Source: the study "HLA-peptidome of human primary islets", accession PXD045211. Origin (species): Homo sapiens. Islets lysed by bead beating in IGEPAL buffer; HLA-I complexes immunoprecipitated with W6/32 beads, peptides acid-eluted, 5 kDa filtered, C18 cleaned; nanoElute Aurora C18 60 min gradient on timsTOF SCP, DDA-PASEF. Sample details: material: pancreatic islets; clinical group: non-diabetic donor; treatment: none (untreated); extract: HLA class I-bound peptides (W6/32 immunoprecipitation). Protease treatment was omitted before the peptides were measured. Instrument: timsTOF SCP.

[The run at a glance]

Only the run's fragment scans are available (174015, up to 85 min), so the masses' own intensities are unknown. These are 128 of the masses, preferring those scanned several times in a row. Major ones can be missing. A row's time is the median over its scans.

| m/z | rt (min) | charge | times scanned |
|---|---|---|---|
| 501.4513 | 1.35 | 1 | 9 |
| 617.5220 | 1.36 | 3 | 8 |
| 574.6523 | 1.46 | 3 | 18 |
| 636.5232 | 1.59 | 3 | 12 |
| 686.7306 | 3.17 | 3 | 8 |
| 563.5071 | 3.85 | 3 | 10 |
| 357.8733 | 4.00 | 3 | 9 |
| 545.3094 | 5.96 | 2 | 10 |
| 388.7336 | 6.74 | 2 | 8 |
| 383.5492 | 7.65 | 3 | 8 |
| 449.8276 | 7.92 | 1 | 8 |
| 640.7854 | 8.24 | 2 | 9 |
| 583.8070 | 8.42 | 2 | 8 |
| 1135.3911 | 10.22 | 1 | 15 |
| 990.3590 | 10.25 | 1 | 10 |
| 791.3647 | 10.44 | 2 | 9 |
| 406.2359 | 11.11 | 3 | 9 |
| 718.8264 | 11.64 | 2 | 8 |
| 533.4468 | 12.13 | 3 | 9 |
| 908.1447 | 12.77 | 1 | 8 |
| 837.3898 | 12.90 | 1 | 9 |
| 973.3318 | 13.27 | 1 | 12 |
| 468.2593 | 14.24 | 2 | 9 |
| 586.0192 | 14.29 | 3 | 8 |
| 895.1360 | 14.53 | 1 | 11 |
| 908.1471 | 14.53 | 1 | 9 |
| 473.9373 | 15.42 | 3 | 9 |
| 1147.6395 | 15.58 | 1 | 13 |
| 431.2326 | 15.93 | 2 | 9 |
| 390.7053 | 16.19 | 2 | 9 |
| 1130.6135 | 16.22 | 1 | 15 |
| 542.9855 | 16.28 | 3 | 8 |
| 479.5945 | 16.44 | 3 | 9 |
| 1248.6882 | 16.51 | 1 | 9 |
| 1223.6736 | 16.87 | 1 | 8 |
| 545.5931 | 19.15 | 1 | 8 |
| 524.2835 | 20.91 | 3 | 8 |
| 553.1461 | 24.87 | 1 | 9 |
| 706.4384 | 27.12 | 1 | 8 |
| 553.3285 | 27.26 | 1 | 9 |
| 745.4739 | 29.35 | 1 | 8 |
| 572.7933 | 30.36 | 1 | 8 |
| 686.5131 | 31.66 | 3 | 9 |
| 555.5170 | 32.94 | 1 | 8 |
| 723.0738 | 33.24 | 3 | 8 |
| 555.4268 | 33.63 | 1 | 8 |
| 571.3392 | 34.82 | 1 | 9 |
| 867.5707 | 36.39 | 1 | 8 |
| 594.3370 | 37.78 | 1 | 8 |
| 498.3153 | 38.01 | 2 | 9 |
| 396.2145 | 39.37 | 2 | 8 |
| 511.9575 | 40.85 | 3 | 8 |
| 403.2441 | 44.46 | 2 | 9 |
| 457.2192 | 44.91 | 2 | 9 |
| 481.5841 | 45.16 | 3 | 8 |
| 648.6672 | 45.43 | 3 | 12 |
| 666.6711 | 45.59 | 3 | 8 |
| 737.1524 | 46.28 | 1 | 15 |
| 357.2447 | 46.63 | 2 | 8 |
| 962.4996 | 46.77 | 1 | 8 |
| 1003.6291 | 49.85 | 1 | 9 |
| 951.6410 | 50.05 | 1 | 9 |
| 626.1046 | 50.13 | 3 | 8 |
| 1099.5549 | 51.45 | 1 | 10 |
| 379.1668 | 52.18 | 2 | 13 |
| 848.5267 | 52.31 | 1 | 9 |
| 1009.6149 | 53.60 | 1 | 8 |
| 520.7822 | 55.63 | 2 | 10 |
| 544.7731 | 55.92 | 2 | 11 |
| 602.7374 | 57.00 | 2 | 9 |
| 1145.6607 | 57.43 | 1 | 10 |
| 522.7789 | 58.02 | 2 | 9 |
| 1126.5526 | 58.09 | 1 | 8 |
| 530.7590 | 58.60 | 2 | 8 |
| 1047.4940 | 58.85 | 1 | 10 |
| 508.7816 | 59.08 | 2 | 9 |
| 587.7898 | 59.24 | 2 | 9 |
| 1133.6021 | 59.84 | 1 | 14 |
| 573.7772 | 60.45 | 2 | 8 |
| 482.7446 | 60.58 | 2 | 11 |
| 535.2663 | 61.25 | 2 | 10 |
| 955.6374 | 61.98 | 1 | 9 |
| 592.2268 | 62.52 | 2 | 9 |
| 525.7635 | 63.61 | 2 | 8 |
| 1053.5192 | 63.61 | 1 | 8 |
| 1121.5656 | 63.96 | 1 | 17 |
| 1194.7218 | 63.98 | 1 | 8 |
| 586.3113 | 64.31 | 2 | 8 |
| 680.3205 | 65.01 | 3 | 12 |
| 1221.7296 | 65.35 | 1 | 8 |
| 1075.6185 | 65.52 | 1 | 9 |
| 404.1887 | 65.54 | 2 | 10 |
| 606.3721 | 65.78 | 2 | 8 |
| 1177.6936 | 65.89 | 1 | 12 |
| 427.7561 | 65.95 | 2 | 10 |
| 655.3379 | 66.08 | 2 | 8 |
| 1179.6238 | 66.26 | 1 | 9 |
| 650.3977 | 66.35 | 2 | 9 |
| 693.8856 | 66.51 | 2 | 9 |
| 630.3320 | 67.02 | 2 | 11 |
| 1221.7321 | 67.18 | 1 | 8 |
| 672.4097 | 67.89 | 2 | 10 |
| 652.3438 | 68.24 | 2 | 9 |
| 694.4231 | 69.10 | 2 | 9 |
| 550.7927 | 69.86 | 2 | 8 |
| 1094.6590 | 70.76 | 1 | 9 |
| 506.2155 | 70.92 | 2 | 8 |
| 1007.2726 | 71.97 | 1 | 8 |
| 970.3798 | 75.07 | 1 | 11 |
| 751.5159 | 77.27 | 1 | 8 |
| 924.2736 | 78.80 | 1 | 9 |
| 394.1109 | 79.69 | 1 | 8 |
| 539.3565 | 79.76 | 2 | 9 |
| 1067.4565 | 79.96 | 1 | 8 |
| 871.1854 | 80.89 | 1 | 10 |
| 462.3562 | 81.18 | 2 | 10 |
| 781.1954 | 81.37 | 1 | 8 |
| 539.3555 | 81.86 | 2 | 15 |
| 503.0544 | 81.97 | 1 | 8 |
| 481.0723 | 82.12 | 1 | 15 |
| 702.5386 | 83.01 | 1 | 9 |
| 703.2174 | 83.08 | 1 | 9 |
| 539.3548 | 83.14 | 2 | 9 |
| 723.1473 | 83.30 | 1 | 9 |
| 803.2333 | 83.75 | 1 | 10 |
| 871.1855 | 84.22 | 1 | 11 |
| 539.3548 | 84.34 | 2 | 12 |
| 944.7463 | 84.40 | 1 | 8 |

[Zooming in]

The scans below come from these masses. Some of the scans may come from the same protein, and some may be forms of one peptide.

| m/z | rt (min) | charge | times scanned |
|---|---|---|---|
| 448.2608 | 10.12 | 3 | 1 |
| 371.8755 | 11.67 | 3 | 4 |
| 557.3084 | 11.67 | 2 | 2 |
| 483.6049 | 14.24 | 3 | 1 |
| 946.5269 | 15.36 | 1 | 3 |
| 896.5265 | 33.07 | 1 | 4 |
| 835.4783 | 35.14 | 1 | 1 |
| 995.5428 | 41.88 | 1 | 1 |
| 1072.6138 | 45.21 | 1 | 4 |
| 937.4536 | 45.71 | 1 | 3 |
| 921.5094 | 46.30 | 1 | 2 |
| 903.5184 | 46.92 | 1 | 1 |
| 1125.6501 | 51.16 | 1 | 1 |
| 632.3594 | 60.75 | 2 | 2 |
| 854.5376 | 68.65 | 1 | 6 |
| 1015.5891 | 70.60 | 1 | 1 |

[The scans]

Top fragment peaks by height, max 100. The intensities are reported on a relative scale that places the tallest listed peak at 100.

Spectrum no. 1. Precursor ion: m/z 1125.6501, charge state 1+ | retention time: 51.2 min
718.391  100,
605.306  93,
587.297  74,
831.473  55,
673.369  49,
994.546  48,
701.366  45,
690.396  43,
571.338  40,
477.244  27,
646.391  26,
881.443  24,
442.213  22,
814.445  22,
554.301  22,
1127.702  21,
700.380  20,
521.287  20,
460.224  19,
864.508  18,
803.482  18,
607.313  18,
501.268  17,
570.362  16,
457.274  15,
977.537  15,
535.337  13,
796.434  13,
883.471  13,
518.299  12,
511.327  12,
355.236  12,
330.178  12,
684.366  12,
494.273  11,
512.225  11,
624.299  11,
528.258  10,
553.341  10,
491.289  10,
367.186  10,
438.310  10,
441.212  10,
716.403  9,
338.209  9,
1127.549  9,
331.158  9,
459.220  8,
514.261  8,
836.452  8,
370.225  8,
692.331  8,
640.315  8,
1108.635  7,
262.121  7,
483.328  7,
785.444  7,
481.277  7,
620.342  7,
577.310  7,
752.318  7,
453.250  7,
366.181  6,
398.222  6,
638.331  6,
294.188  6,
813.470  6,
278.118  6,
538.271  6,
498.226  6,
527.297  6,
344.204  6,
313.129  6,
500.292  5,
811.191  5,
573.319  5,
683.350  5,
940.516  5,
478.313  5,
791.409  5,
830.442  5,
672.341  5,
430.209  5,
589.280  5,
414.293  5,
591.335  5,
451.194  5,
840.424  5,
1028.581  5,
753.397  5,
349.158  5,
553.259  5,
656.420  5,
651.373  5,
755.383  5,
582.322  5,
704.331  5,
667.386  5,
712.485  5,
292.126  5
Fragment annotation:
864.51,y7
262.12,b2
349.16,b3
477.24,b4
605.31,b5
718.39,b6
831.47,b7
994.55,b8
459.22,b4-H2O
460.22,b4-NH3
587.30,b5-H2O
700.38,b6-H2O
701.37,b6-NH3
813.47,b7-H2O
814.45,b7-NH3
977.54,b8-NH3
577.31,a5
690.40,a6
803.48,a7
1108.64,parent-NH3
330.18,int NSK
355.24,int QLL
457.27,int SKQL
483.33,int KQLL
518.30,int QLLY
Top candidate: FNSKQLLYL 99%
From: Protein tyrosine phosphatase type IVA 1 (PTP4A1, Q93096) (or a close relative)

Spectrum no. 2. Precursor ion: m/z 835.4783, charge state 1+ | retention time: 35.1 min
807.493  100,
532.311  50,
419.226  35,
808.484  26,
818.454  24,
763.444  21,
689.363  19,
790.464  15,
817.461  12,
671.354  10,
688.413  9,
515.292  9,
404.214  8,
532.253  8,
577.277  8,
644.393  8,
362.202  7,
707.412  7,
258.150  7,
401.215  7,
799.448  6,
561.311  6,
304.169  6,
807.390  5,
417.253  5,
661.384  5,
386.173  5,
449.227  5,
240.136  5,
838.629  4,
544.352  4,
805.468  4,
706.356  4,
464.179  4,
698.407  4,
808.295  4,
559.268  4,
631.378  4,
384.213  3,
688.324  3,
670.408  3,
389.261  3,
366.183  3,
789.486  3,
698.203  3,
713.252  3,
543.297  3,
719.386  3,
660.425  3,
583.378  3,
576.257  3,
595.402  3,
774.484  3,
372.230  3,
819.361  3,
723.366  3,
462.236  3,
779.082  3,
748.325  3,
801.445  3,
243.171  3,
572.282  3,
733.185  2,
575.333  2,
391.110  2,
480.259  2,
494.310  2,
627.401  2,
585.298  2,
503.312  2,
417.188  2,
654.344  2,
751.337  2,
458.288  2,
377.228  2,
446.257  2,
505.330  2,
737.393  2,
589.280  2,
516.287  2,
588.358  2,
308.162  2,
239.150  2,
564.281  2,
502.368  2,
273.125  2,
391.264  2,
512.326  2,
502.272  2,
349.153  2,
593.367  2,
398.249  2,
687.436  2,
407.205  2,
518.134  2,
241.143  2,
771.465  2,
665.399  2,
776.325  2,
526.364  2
Fragment annotation:
362.20,y3
419.23,y4
532.31,y5
631.38,y6
688.41,y7
304.17,b3
417.25,b4
561.31,b6
689.36,b7
401.22,y4-H2O
515.29,y5-NH3
670.41,y7-H2O
543.30,b6-H2O
671.35,b7-H2O
389.26,a4
817.46,parent-H2O
818.45,parent-NH3
240.14,int IGS-H2O
258.15,int IGS
273.13,int GSQ
516.29,y5-NH3 13C
Top candidate: FGVIGSQK 99%
From: WD repeat-containing protein 3 (WDR3, Q9UNX4)

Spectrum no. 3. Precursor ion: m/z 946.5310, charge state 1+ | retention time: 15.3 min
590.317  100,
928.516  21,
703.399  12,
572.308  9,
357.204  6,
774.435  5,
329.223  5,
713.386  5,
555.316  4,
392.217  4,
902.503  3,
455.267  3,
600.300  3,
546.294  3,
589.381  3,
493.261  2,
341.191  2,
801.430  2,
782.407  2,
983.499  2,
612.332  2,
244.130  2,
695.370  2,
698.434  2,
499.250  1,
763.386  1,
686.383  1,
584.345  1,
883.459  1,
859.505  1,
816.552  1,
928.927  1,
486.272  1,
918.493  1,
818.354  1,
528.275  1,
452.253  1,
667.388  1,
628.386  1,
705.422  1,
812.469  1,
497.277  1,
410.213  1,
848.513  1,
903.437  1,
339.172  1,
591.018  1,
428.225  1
Fragment annotation:
392.22,y4
493.26,y5
590.32,y6
703.40,y7
774.44,y8
244.13,b3
555.32,b6
612.33,b7
713.39,b8
572.31,y6-H2O
686.38,y7-NH3
695.37,b8-H2O
782.41,b9-H2O
584.35,a7
928.52,parent-H2O
Top candidate: ATALPTGTSK 99%
From: E3 ubiquitin-protein ligase SIAH1 (SIAH1, Q8IUQ4)

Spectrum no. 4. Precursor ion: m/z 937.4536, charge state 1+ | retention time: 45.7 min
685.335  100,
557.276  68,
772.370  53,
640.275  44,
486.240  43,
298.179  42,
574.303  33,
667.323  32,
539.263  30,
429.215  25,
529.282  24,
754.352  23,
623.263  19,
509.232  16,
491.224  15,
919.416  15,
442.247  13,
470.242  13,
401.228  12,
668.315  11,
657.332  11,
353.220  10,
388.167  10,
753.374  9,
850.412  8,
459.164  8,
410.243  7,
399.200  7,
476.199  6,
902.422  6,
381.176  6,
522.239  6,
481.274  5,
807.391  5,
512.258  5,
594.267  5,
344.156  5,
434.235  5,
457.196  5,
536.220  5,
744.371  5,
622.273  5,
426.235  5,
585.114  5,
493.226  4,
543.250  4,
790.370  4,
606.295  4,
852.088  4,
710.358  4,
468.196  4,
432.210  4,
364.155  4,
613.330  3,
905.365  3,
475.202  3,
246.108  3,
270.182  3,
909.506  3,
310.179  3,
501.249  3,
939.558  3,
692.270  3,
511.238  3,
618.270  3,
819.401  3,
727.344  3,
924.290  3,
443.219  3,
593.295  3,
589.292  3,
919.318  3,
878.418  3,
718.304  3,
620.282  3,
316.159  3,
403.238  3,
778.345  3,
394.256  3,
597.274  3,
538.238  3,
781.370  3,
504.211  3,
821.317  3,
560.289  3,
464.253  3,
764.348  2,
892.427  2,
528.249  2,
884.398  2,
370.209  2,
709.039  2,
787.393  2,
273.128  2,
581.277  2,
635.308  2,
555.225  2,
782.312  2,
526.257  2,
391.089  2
Fragment annotation:
381.18,y3
509.23,y5
640.28,y6
753.37,y7
850.41,y8
298.18,b3
429.22,b4
486.24,b5
557.28,b6
685.34,b7
772.37,b8
491.22,y5-H2O
622.27,y6-H2O
623.26,y6-NH3
539.26,b6-H2O
667.32,b7-H2O
668.32,b7-NH3
754.35,b8-H2O
270.18,a3
401.23,a4
529.28,a6
657.33,a7
744.37,a8
919.42,parent-H2O
344.16,int GAQS
388.17,int MGAQ
399.20,int PLMG
470.24,int PLMGA
Top candidate: SPLMGAQSF 99%
From: E3 ubiquitin-protein ligase HECTD1 (HECTD1, Q9ULT8)

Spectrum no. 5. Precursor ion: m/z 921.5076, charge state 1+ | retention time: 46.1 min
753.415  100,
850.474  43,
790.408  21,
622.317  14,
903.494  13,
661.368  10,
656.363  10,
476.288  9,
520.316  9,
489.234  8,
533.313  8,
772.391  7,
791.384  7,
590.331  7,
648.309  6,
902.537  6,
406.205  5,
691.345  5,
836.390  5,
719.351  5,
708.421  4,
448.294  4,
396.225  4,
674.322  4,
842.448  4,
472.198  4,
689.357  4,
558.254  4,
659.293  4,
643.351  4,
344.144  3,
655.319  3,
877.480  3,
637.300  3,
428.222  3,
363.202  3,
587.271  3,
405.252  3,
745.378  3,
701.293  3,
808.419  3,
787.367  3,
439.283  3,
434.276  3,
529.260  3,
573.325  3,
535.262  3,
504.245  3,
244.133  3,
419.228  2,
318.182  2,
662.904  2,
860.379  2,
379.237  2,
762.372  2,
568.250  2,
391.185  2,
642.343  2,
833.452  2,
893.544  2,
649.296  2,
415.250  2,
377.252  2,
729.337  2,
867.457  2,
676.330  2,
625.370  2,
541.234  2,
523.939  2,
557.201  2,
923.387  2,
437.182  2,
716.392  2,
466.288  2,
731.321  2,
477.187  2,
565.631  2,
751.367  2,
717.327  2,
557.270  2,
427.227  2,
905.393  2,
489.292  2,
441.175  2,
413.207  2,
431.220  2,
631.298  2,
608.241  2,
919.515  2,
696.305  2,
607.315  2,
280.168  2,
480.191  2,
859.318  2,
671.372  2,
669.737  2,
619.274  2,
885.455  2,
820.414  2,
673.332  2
Fragment annotation:
656.36,y7
753.42,y8
850.47,y9
363.20,b4
476.29,b5
533.31,b6
590.33,b7
661.37,b8
790.41,b9
448.29,a5
903.49,parent-H2O
396.23,int PLGGA
405.25,int PPPL
Top candidate: APPPLGGAEL 99%
From: E3 ubiquitin-protein ligase MGRN1 (MGRN1, O60291)

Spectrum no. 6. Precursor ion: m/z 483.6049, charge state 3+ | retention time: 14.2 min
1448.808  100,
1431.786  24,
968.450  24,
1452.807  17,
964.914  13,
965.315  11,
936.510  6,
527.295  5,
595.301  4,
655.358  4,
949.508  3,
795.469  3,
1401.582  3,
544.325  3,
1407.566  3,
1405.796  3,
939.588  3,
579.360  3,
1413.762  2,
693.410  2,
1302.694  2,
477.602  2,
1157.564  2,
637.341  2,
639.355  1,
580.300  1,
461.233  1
Fragment annotation:
579.36,y4
693.41,y5
527.30,b4
655.36,b5
595.30,b9(2+)
1302.69,b10
637.34,b5-H2O
477.60,parent-H2O(3+)
1448.81,parent
Top candidate: RQLEQTNYRLK 90%
From: Myeloid differentiation primary response protein MyD88 (MYD88, Q99836)

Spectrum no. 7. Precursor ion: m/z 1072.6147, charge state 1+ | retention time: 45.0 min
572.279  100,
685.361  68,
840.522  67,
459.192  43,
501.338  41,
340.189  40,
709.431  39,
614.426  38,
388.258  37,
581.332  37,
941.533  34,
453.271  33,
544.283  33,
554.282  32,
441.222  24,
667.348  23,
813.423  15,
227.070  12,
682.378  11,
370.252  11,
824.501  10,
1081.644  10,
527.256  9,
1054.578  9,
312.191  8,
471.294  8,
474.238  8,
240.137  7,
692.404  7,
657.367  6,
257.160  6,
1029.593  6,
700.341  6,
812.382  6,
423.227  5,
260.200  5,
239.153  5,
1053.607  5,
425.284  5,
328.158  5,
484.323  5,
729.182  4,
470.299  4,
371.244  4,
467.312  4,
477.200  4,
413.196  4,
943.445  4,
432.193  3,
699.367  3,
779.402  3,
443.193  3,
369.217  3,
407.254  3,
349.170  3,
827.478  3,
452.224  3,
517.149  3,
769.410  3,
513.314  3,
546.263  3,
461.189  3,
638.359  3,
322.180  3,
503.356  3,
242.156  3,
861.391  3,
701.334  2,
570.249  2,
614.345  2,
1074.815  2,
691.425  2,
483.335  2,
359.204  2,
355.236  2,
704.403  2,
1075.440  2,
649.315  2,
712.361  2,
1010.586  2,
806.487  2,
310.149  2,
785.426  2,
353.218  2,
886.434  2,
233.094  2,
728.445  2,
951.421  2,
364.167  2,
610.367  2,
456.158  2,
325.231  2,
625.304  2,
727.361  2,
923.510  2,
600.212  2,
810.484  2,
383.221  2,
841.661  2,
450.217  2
Fragment annotation:
260.20,y2
388.26,y3
501.34,y4
614.43,y5
840.52,y7
233.09,b2
459.19,b4
572.28,b5
685.36,b6
813.42,b7
941.53,b8
370.25,y3-H2O
483.34,y4-H2O
484.32,y4-NH3
667.35,b6-H2O
923.51,b8-H2O
544.28,a5
657.37,a6
785.43,a7
257.16,int QK
322.18,int PEI-H2O
340.19,int PEI
355.24,int IIQ
453.27,int PEII
581.33,int PEIIQ
709.43,int PEIIQK
Top candidate: MTPEIIQKL 99%
From: Pre-mRNA-processing factor 19 (PRPF19, Q9UMS4)

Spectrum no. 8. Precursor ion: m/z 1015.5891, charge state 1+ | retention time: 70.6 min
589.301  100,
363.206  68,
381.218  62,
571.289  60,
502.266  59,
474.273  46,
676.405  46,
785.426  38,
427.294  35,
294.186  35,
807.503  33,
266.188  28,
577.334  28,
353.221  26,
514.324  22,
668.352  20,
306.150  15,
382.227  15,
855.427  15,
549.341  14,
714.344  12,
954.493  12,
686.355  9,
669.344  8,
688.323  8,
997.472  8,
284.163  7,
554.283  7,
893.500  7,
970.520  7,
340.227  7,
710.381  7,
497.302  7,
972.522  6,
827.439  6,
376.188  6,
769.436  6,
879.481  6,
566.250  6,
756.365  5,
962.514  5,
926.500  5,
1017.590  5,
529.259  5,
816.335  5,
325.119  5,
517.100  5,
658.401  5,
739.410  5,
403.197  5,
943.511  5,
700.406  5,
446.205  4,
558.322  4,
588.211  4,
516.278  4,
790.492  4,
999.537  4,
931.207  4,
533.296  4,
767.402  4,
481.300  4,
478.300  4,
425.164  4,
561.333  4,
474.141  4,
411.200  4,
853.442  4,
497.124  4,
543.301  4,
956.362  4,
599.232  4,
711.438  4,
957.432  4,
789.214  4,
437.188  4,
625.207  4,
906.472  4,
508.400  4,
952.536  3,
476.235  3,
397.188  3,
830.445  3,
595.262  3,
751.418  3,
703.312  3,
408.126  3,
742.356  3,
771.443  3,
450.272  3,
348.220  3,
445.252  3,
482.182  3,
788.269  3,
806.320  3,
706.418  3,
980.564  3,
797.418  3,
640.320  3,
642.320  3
Fragment annotation:
427.29,y4
514.32,y5
807.50,y8
306.15,b3
403.20,b4
502.27,b5
589.30,b6
686.36,b7
785.43,b8
571.29,b6-H2O
668.35,b7-H2O
767.40,b8-H2O
474.27,a5
284.16,int PVS
294.19,int PPV
381.22,int PPVS
577.33,int PPVSPV
382.23,int PPVS 13C
669.34,b7-H2O 13C
Top candidate: (-17.03)-QPPPVSPVVL 99%
From: Cyclic AMP-dependent transcription factor ATF-6 beta (ATF6B, Q99941)

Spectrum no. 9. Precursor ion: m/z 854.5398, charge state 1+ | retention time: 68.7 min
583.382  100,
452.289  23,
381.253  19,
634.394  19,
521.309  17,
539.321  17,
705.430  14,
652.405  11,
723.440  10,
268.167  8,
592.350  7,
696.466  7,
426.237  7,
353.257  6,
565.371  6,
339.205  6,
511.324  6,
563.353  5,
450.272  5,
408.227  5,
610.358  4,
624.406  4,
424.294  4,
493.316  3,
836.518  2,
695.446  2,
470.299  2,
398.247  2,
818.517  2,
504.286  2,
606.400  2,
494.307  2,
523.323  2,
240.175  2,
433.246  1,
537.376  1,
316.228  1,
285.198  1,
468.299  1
Fragment annotation:
316.23,y3
583.38,y6
696.47,y7
426.24,b5
539.32,b6
652.41,b7
723.44,b8
408.23,b5-H2O
521.31,b6-H2O
634.39,b7-H2O
705.43,b8-H2O
398.25,a5
511.32,a6
624.41,a7
695.45,a8
836.52,parent-H2O
268.17,int IPG
381.25,int IPGI
452.29,int PGILA
Top candidate: ASIPGILAL 99%
From: Pre-mRNA-processing factor 19 (PRPF19, Q9UMS4)

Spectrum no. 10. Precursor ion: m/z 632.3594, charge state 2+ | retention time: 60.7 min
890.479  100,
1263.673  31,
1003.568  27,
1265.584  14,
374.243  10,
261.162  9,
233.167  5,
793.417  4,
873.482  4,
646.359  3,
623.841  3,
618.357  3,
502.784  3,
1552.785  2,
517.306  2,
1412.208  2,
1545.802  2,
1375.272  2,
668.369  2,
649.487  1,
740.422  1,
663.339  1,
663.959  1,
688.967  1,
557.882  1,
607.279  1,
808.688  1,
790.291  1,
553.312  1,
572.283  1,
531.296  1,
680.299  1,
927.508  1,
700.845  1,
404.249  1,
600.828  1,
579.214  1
Fragment annotation:
517.31,y4
646.36,y5
793.42,y6
890.48,y7
1003.57,y8
261.16,b2
374.24,b3
618.36,b5
502.78,b8(2+)
233.17,a2
623.84,parent-NH3(2+)
Top candidate: FLIPFETRQL 99%
From: E3 ubiquitin-protein ligase HECTD1 (HECTD1, Q9ULT8)

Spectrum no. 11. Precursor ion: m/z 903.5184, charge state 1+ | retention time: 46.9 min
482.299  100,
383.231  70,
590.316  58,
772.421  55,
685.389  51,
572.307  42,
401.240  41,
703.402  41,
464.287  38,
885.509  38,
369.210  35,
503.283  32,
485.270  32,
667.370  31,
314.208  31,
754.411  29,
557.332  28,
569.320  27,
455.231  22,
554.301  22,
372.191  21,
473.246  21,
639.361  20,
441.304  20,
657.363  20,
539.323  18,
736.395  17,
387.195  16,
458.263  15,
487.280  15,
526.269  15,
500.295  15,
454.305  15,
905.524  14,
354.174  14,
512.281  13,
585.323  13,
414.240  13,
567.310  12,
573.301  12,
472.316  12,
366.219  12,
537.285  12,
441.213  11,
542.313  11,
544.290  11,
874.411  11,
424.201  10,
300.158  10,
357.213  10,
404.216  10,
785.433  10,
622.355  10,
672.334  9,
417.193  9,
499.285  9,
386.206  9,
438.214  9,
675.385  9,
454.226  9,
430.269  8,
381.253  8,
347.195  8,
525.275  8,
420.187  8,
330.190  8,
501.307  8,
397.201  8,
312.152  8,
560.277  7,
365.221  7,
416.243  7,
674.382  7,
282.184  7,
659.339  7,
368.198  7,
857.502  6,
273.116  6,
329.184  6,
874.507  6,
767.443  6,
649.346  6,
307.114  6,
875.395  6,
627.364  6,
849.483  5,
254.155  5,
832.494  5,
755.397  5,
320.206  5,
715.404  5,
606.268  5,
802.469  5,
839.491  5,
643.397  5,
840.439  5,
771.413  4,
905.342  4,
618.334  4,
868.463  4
Fragment annotation:
347.20,y3
404.22,y4
503.28,y5
590.32,y6
703.40,y7
802.47,y8
314.21,b3
401.24,b4
557.33,b6
685.39,b7
772.42,b8
329.18,y3-H2O
386.21,y4-H2O
485.27,y5-H2O
572.31,y6-H2O
383.23,b4-H2O
482.30,b5-H2O
539.32,b6-H2O
754.41,b8-H2O
755.40,b8-NH3
885.51,parent-H2O
273.12,int GQS
357.21,int LSVG
372.19,int SVGQ
573.30,y6-H2O 13C
Top candidate: TVLSVGQSL 99%
From: E3 ubiquitin-protein ligase HECTD1 (HECTD1, Q9ULT8)

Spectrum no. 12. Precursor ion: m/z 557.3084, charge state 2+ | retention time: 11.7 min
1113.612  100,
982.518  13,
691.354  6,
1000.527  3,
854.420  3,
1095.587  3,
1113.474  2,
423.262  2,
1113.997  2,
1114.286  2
Fragment annotation:
423.26,y3
691.35,b5
854.42,b6
982.52,b7
1113.61,parent
Top candidate: RQYKDYKI 90%
From: Protein arginine N-methyltransferase 1 (PRMT1, Q99873)

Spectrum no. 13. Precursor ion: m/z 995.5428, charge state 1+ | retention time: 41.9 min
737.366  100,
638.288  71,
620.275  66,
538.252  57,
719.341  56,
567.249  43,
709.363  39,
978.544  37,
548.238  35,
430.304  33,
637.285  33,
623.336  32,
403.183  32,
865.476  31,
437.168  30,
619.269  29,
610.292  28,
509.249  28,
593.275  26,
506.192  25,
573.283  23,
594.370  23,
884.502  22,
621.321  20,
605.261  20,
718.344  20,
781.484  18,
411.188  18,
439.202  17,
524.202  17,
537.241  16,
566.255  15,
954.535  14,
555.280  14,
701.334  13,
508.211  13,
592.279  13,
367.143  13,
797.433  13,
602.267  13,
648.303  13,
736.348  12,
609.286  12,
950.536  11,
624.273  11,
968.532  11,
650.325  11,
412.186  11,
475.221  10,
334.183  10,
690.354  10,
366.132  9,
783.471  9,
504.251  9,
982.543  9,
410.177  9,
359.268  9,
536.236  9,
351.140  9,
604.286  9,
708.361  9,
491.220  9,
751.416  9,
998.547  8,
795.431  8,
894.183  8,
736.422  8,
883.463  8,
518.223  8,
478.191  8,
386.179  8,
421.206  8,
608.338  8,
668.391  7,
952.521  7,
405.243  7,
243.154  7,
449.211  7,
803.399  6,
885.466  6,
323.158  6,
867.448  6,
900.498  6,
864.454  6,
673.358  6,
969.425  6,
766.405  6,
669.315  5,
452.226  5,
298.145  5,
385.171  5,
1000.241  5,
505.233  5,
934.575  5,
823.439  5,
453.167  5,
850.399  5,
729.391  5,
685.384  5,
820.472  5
Fragment annotation:
359.27,y3
430.30,y4
795.43,y7
403.18,b4
566.26,b5
637.29,b6
736.35,b7
864.45,b8
385.17,b4-H2O
548.24,b5-H2O
619.27,b6-H2O
718.34,b7-H2O
538.25,a5
609.29,a6
708.36,a7
Top candidate: SISDYAVKI 99%
From: Protein arginine N-methyltransferase 1 (PRMT1, Q99873)

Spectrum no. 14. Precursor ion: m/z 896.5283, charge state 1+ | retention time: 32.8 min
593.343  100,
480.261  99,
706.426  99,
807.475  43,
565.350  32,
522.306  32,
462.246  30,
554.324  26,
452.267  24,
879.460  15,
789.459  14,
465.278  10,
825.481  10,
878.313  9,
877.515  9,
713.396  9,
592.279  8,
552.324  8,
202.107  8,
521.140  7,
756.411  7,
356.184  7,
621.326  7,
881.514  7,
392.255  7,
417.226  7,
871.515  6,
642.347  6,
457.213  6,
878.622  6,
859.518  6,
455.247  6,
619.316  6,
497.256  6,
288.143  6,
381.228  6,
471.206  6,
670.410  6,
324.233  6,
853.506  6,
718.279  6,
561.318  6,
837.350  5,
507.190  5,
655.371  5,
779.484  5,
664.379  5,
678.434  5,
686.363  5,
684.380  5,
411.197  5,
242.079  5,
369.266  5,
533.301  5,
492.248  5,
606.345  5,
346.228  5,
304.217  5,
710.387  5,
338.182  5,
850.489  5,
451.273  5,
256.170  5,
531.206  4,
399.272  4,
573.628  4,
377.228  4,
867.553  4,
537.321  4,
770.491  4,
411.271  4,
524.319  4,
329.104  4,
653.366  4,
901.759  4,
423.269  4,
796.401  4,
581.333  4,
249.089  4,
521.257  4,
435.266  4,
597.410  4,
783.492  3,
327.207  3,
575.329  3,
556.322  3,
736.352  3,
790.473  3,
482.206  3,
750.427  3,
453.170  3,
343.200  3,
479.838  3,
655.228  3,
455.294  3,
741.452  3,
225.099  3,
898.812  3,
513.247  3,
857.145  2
Fragment annotation:
554.32,y5
825.48,y8
256.17,b3
343.20,b4
480.26,b5
593.34,b6
706.43,b7
807.48,b8
399.27,y4-H2O
462.25,b5-H2O
575.33,b6-H2O
789.46,b8-H2O
452.27,a5
565.35,a6
678.43,a7
779.48,a8
225.10,int SH
338.18,int SHI
451.27,int SHIL
465.28,int HILT
790.47,b8-H2O 13C
Top candidate: ALASHILTA 99%
From: DNA fragmentation factor subunit alpha (DFFA, O00273)

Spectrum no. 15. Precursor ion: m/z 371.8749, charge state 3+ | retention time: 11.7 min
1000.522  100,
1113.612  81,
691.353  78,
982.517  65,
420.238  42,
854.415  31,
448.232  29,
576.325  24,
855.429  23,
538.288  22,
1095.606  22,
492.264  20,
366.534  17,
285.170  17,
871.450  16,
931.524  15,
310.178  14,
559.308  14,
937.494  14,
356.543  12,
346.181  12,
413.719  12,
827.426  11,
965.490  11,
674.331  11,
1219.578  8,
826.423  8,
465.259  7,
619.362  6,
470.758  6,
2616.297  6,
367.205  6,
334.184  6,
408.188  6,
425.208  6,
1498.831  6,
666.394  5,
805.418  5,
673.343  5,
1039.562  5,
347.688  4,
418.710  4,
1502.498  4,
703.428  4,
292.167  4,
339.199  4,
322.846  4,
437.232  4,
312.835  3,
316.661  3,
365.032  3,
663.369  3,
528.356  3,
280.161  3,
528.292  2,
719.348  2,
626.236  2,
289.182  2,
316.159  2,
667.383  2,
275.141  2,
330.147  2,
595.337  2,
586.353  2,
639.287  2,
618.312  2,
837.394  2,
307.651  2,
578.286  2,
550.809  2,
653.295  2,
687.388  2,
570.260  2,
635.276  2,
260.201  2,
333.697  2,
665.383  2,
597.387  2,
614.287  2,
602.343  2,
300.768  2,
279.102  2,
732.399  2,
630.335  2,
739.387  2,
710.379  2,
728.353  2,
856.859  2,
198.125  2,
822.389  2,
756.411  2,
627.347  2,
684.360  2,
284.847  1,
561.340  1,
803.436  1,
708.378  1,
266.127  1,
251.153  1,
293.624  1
Same neutral mass as scan 12, at another charge and at about the same time. Recurring here: that scan's b5, b6 and b7.
Fragment annotation:
260.20,y2
538.29,y4
666.39,y5
333.70,y5(2+)
285.17,b2
448.23,b3
576.33,b4
691.35,b5
346.18,b5(2+)
854.42,b6
982.52,b7
559.31,b4-NH3
673.34,b5-H2O
674.33,b5-NH3
837.39,b6-NH3
418.71,b6-H2O(2+)
965.49,b7-NH3
420.24,a3
663.37,a5
826.42,a6
1113.61,parent
279.10,int DY
292.17,int YK
570.26,int YKDY
855.43,b6 13C
Top candidate: RQYKDYKI 99%
From: Protein arginine N-methyltransferase 1 (PRMT1, Q99873)

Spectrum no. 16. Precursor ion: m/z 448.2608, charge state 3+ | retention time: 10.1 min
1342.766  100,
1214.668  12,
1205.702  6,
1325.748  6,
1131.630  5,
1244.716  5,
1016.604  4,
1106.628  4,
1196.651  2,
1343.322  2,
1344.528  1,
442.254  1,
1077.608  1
Fragment annotation:
1106.63,y8
1205.70,y9
1196.65,b9
442.25,parent-H2O(3+)
1342.77,parent
Top candidate: HVYERRLIEK 85%; or something unlisted 15%
From: Pre-mRNA-processing factor 19 (PRPF19, Q9UMS4)

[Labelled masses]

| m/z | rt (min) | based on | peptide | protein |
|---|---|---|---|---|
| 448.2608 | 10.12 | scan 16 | HVYERRLIEK | PRPF19 |
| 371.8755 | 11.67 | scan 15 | RQYKDYKI | PRMT1 |
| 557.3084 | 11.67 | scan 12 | RQYKDYKI | PRMT1 |
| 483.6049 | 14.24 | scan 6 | RQLEQTNYRLK | MYD88 |
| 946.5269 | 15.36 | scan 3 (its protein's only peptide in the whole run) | ATALPTGTSK | SIAH1 (rests on one peptide) |
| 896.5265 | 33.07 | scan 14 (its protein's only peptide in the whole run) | ALASHILTA | DFFA (rests on one peptide) |
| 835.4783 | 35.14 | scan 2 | FGVIGSQK | WDR3 |
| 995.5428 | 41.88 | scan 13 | SISDYAVKI | PRMT1 |
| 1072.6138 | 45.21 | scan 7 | MTPEIIQKL | PRPF19 |
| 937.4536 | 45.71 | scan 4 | SPLMGAQSF | HECTD1 |
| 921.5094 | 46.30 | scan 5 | APPPLGGAEL | MGRN1 |
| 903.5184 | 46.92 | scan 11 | TVLSVGQSL | HECTD1 |
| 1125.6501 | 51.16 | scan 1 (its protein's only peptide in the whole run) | FNSKQLLYL | PTP4A1 (or a close relative) (rests on one peptide) |
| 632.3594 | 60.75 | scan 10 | FLIPFETRQL | HECTD1 |
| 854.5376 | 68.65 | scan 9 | ASIPGILAL | PRPF19 |
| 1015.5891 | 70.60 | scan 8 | (-17.03)-QPPPVSPVVL | ATF6B |

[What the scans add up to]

- Scans 4, 10 and 11: 3 peptides of E3 ubiquitin-protein ligase HECTD1 (HECTD1, Q9ULT8). These scans cover residues 1588-1596, 1626-1634 and 2073-2082 of its 2610 residues.
- Scans 7, 9 and 16: 3 peptides of Pre-mRNA-processing factor 19 (PRPF19, Q9UMS4). These scans cover residues 23-32, 168-176 and 219-227 of its 504 residues.
- Scans 12, 13 and 15: 2 peptides of Protein arginine N-methyltransferase 1 (PRMT1, Q99873). These scans cover residues 121-129 and 206-213 of its 371 residues.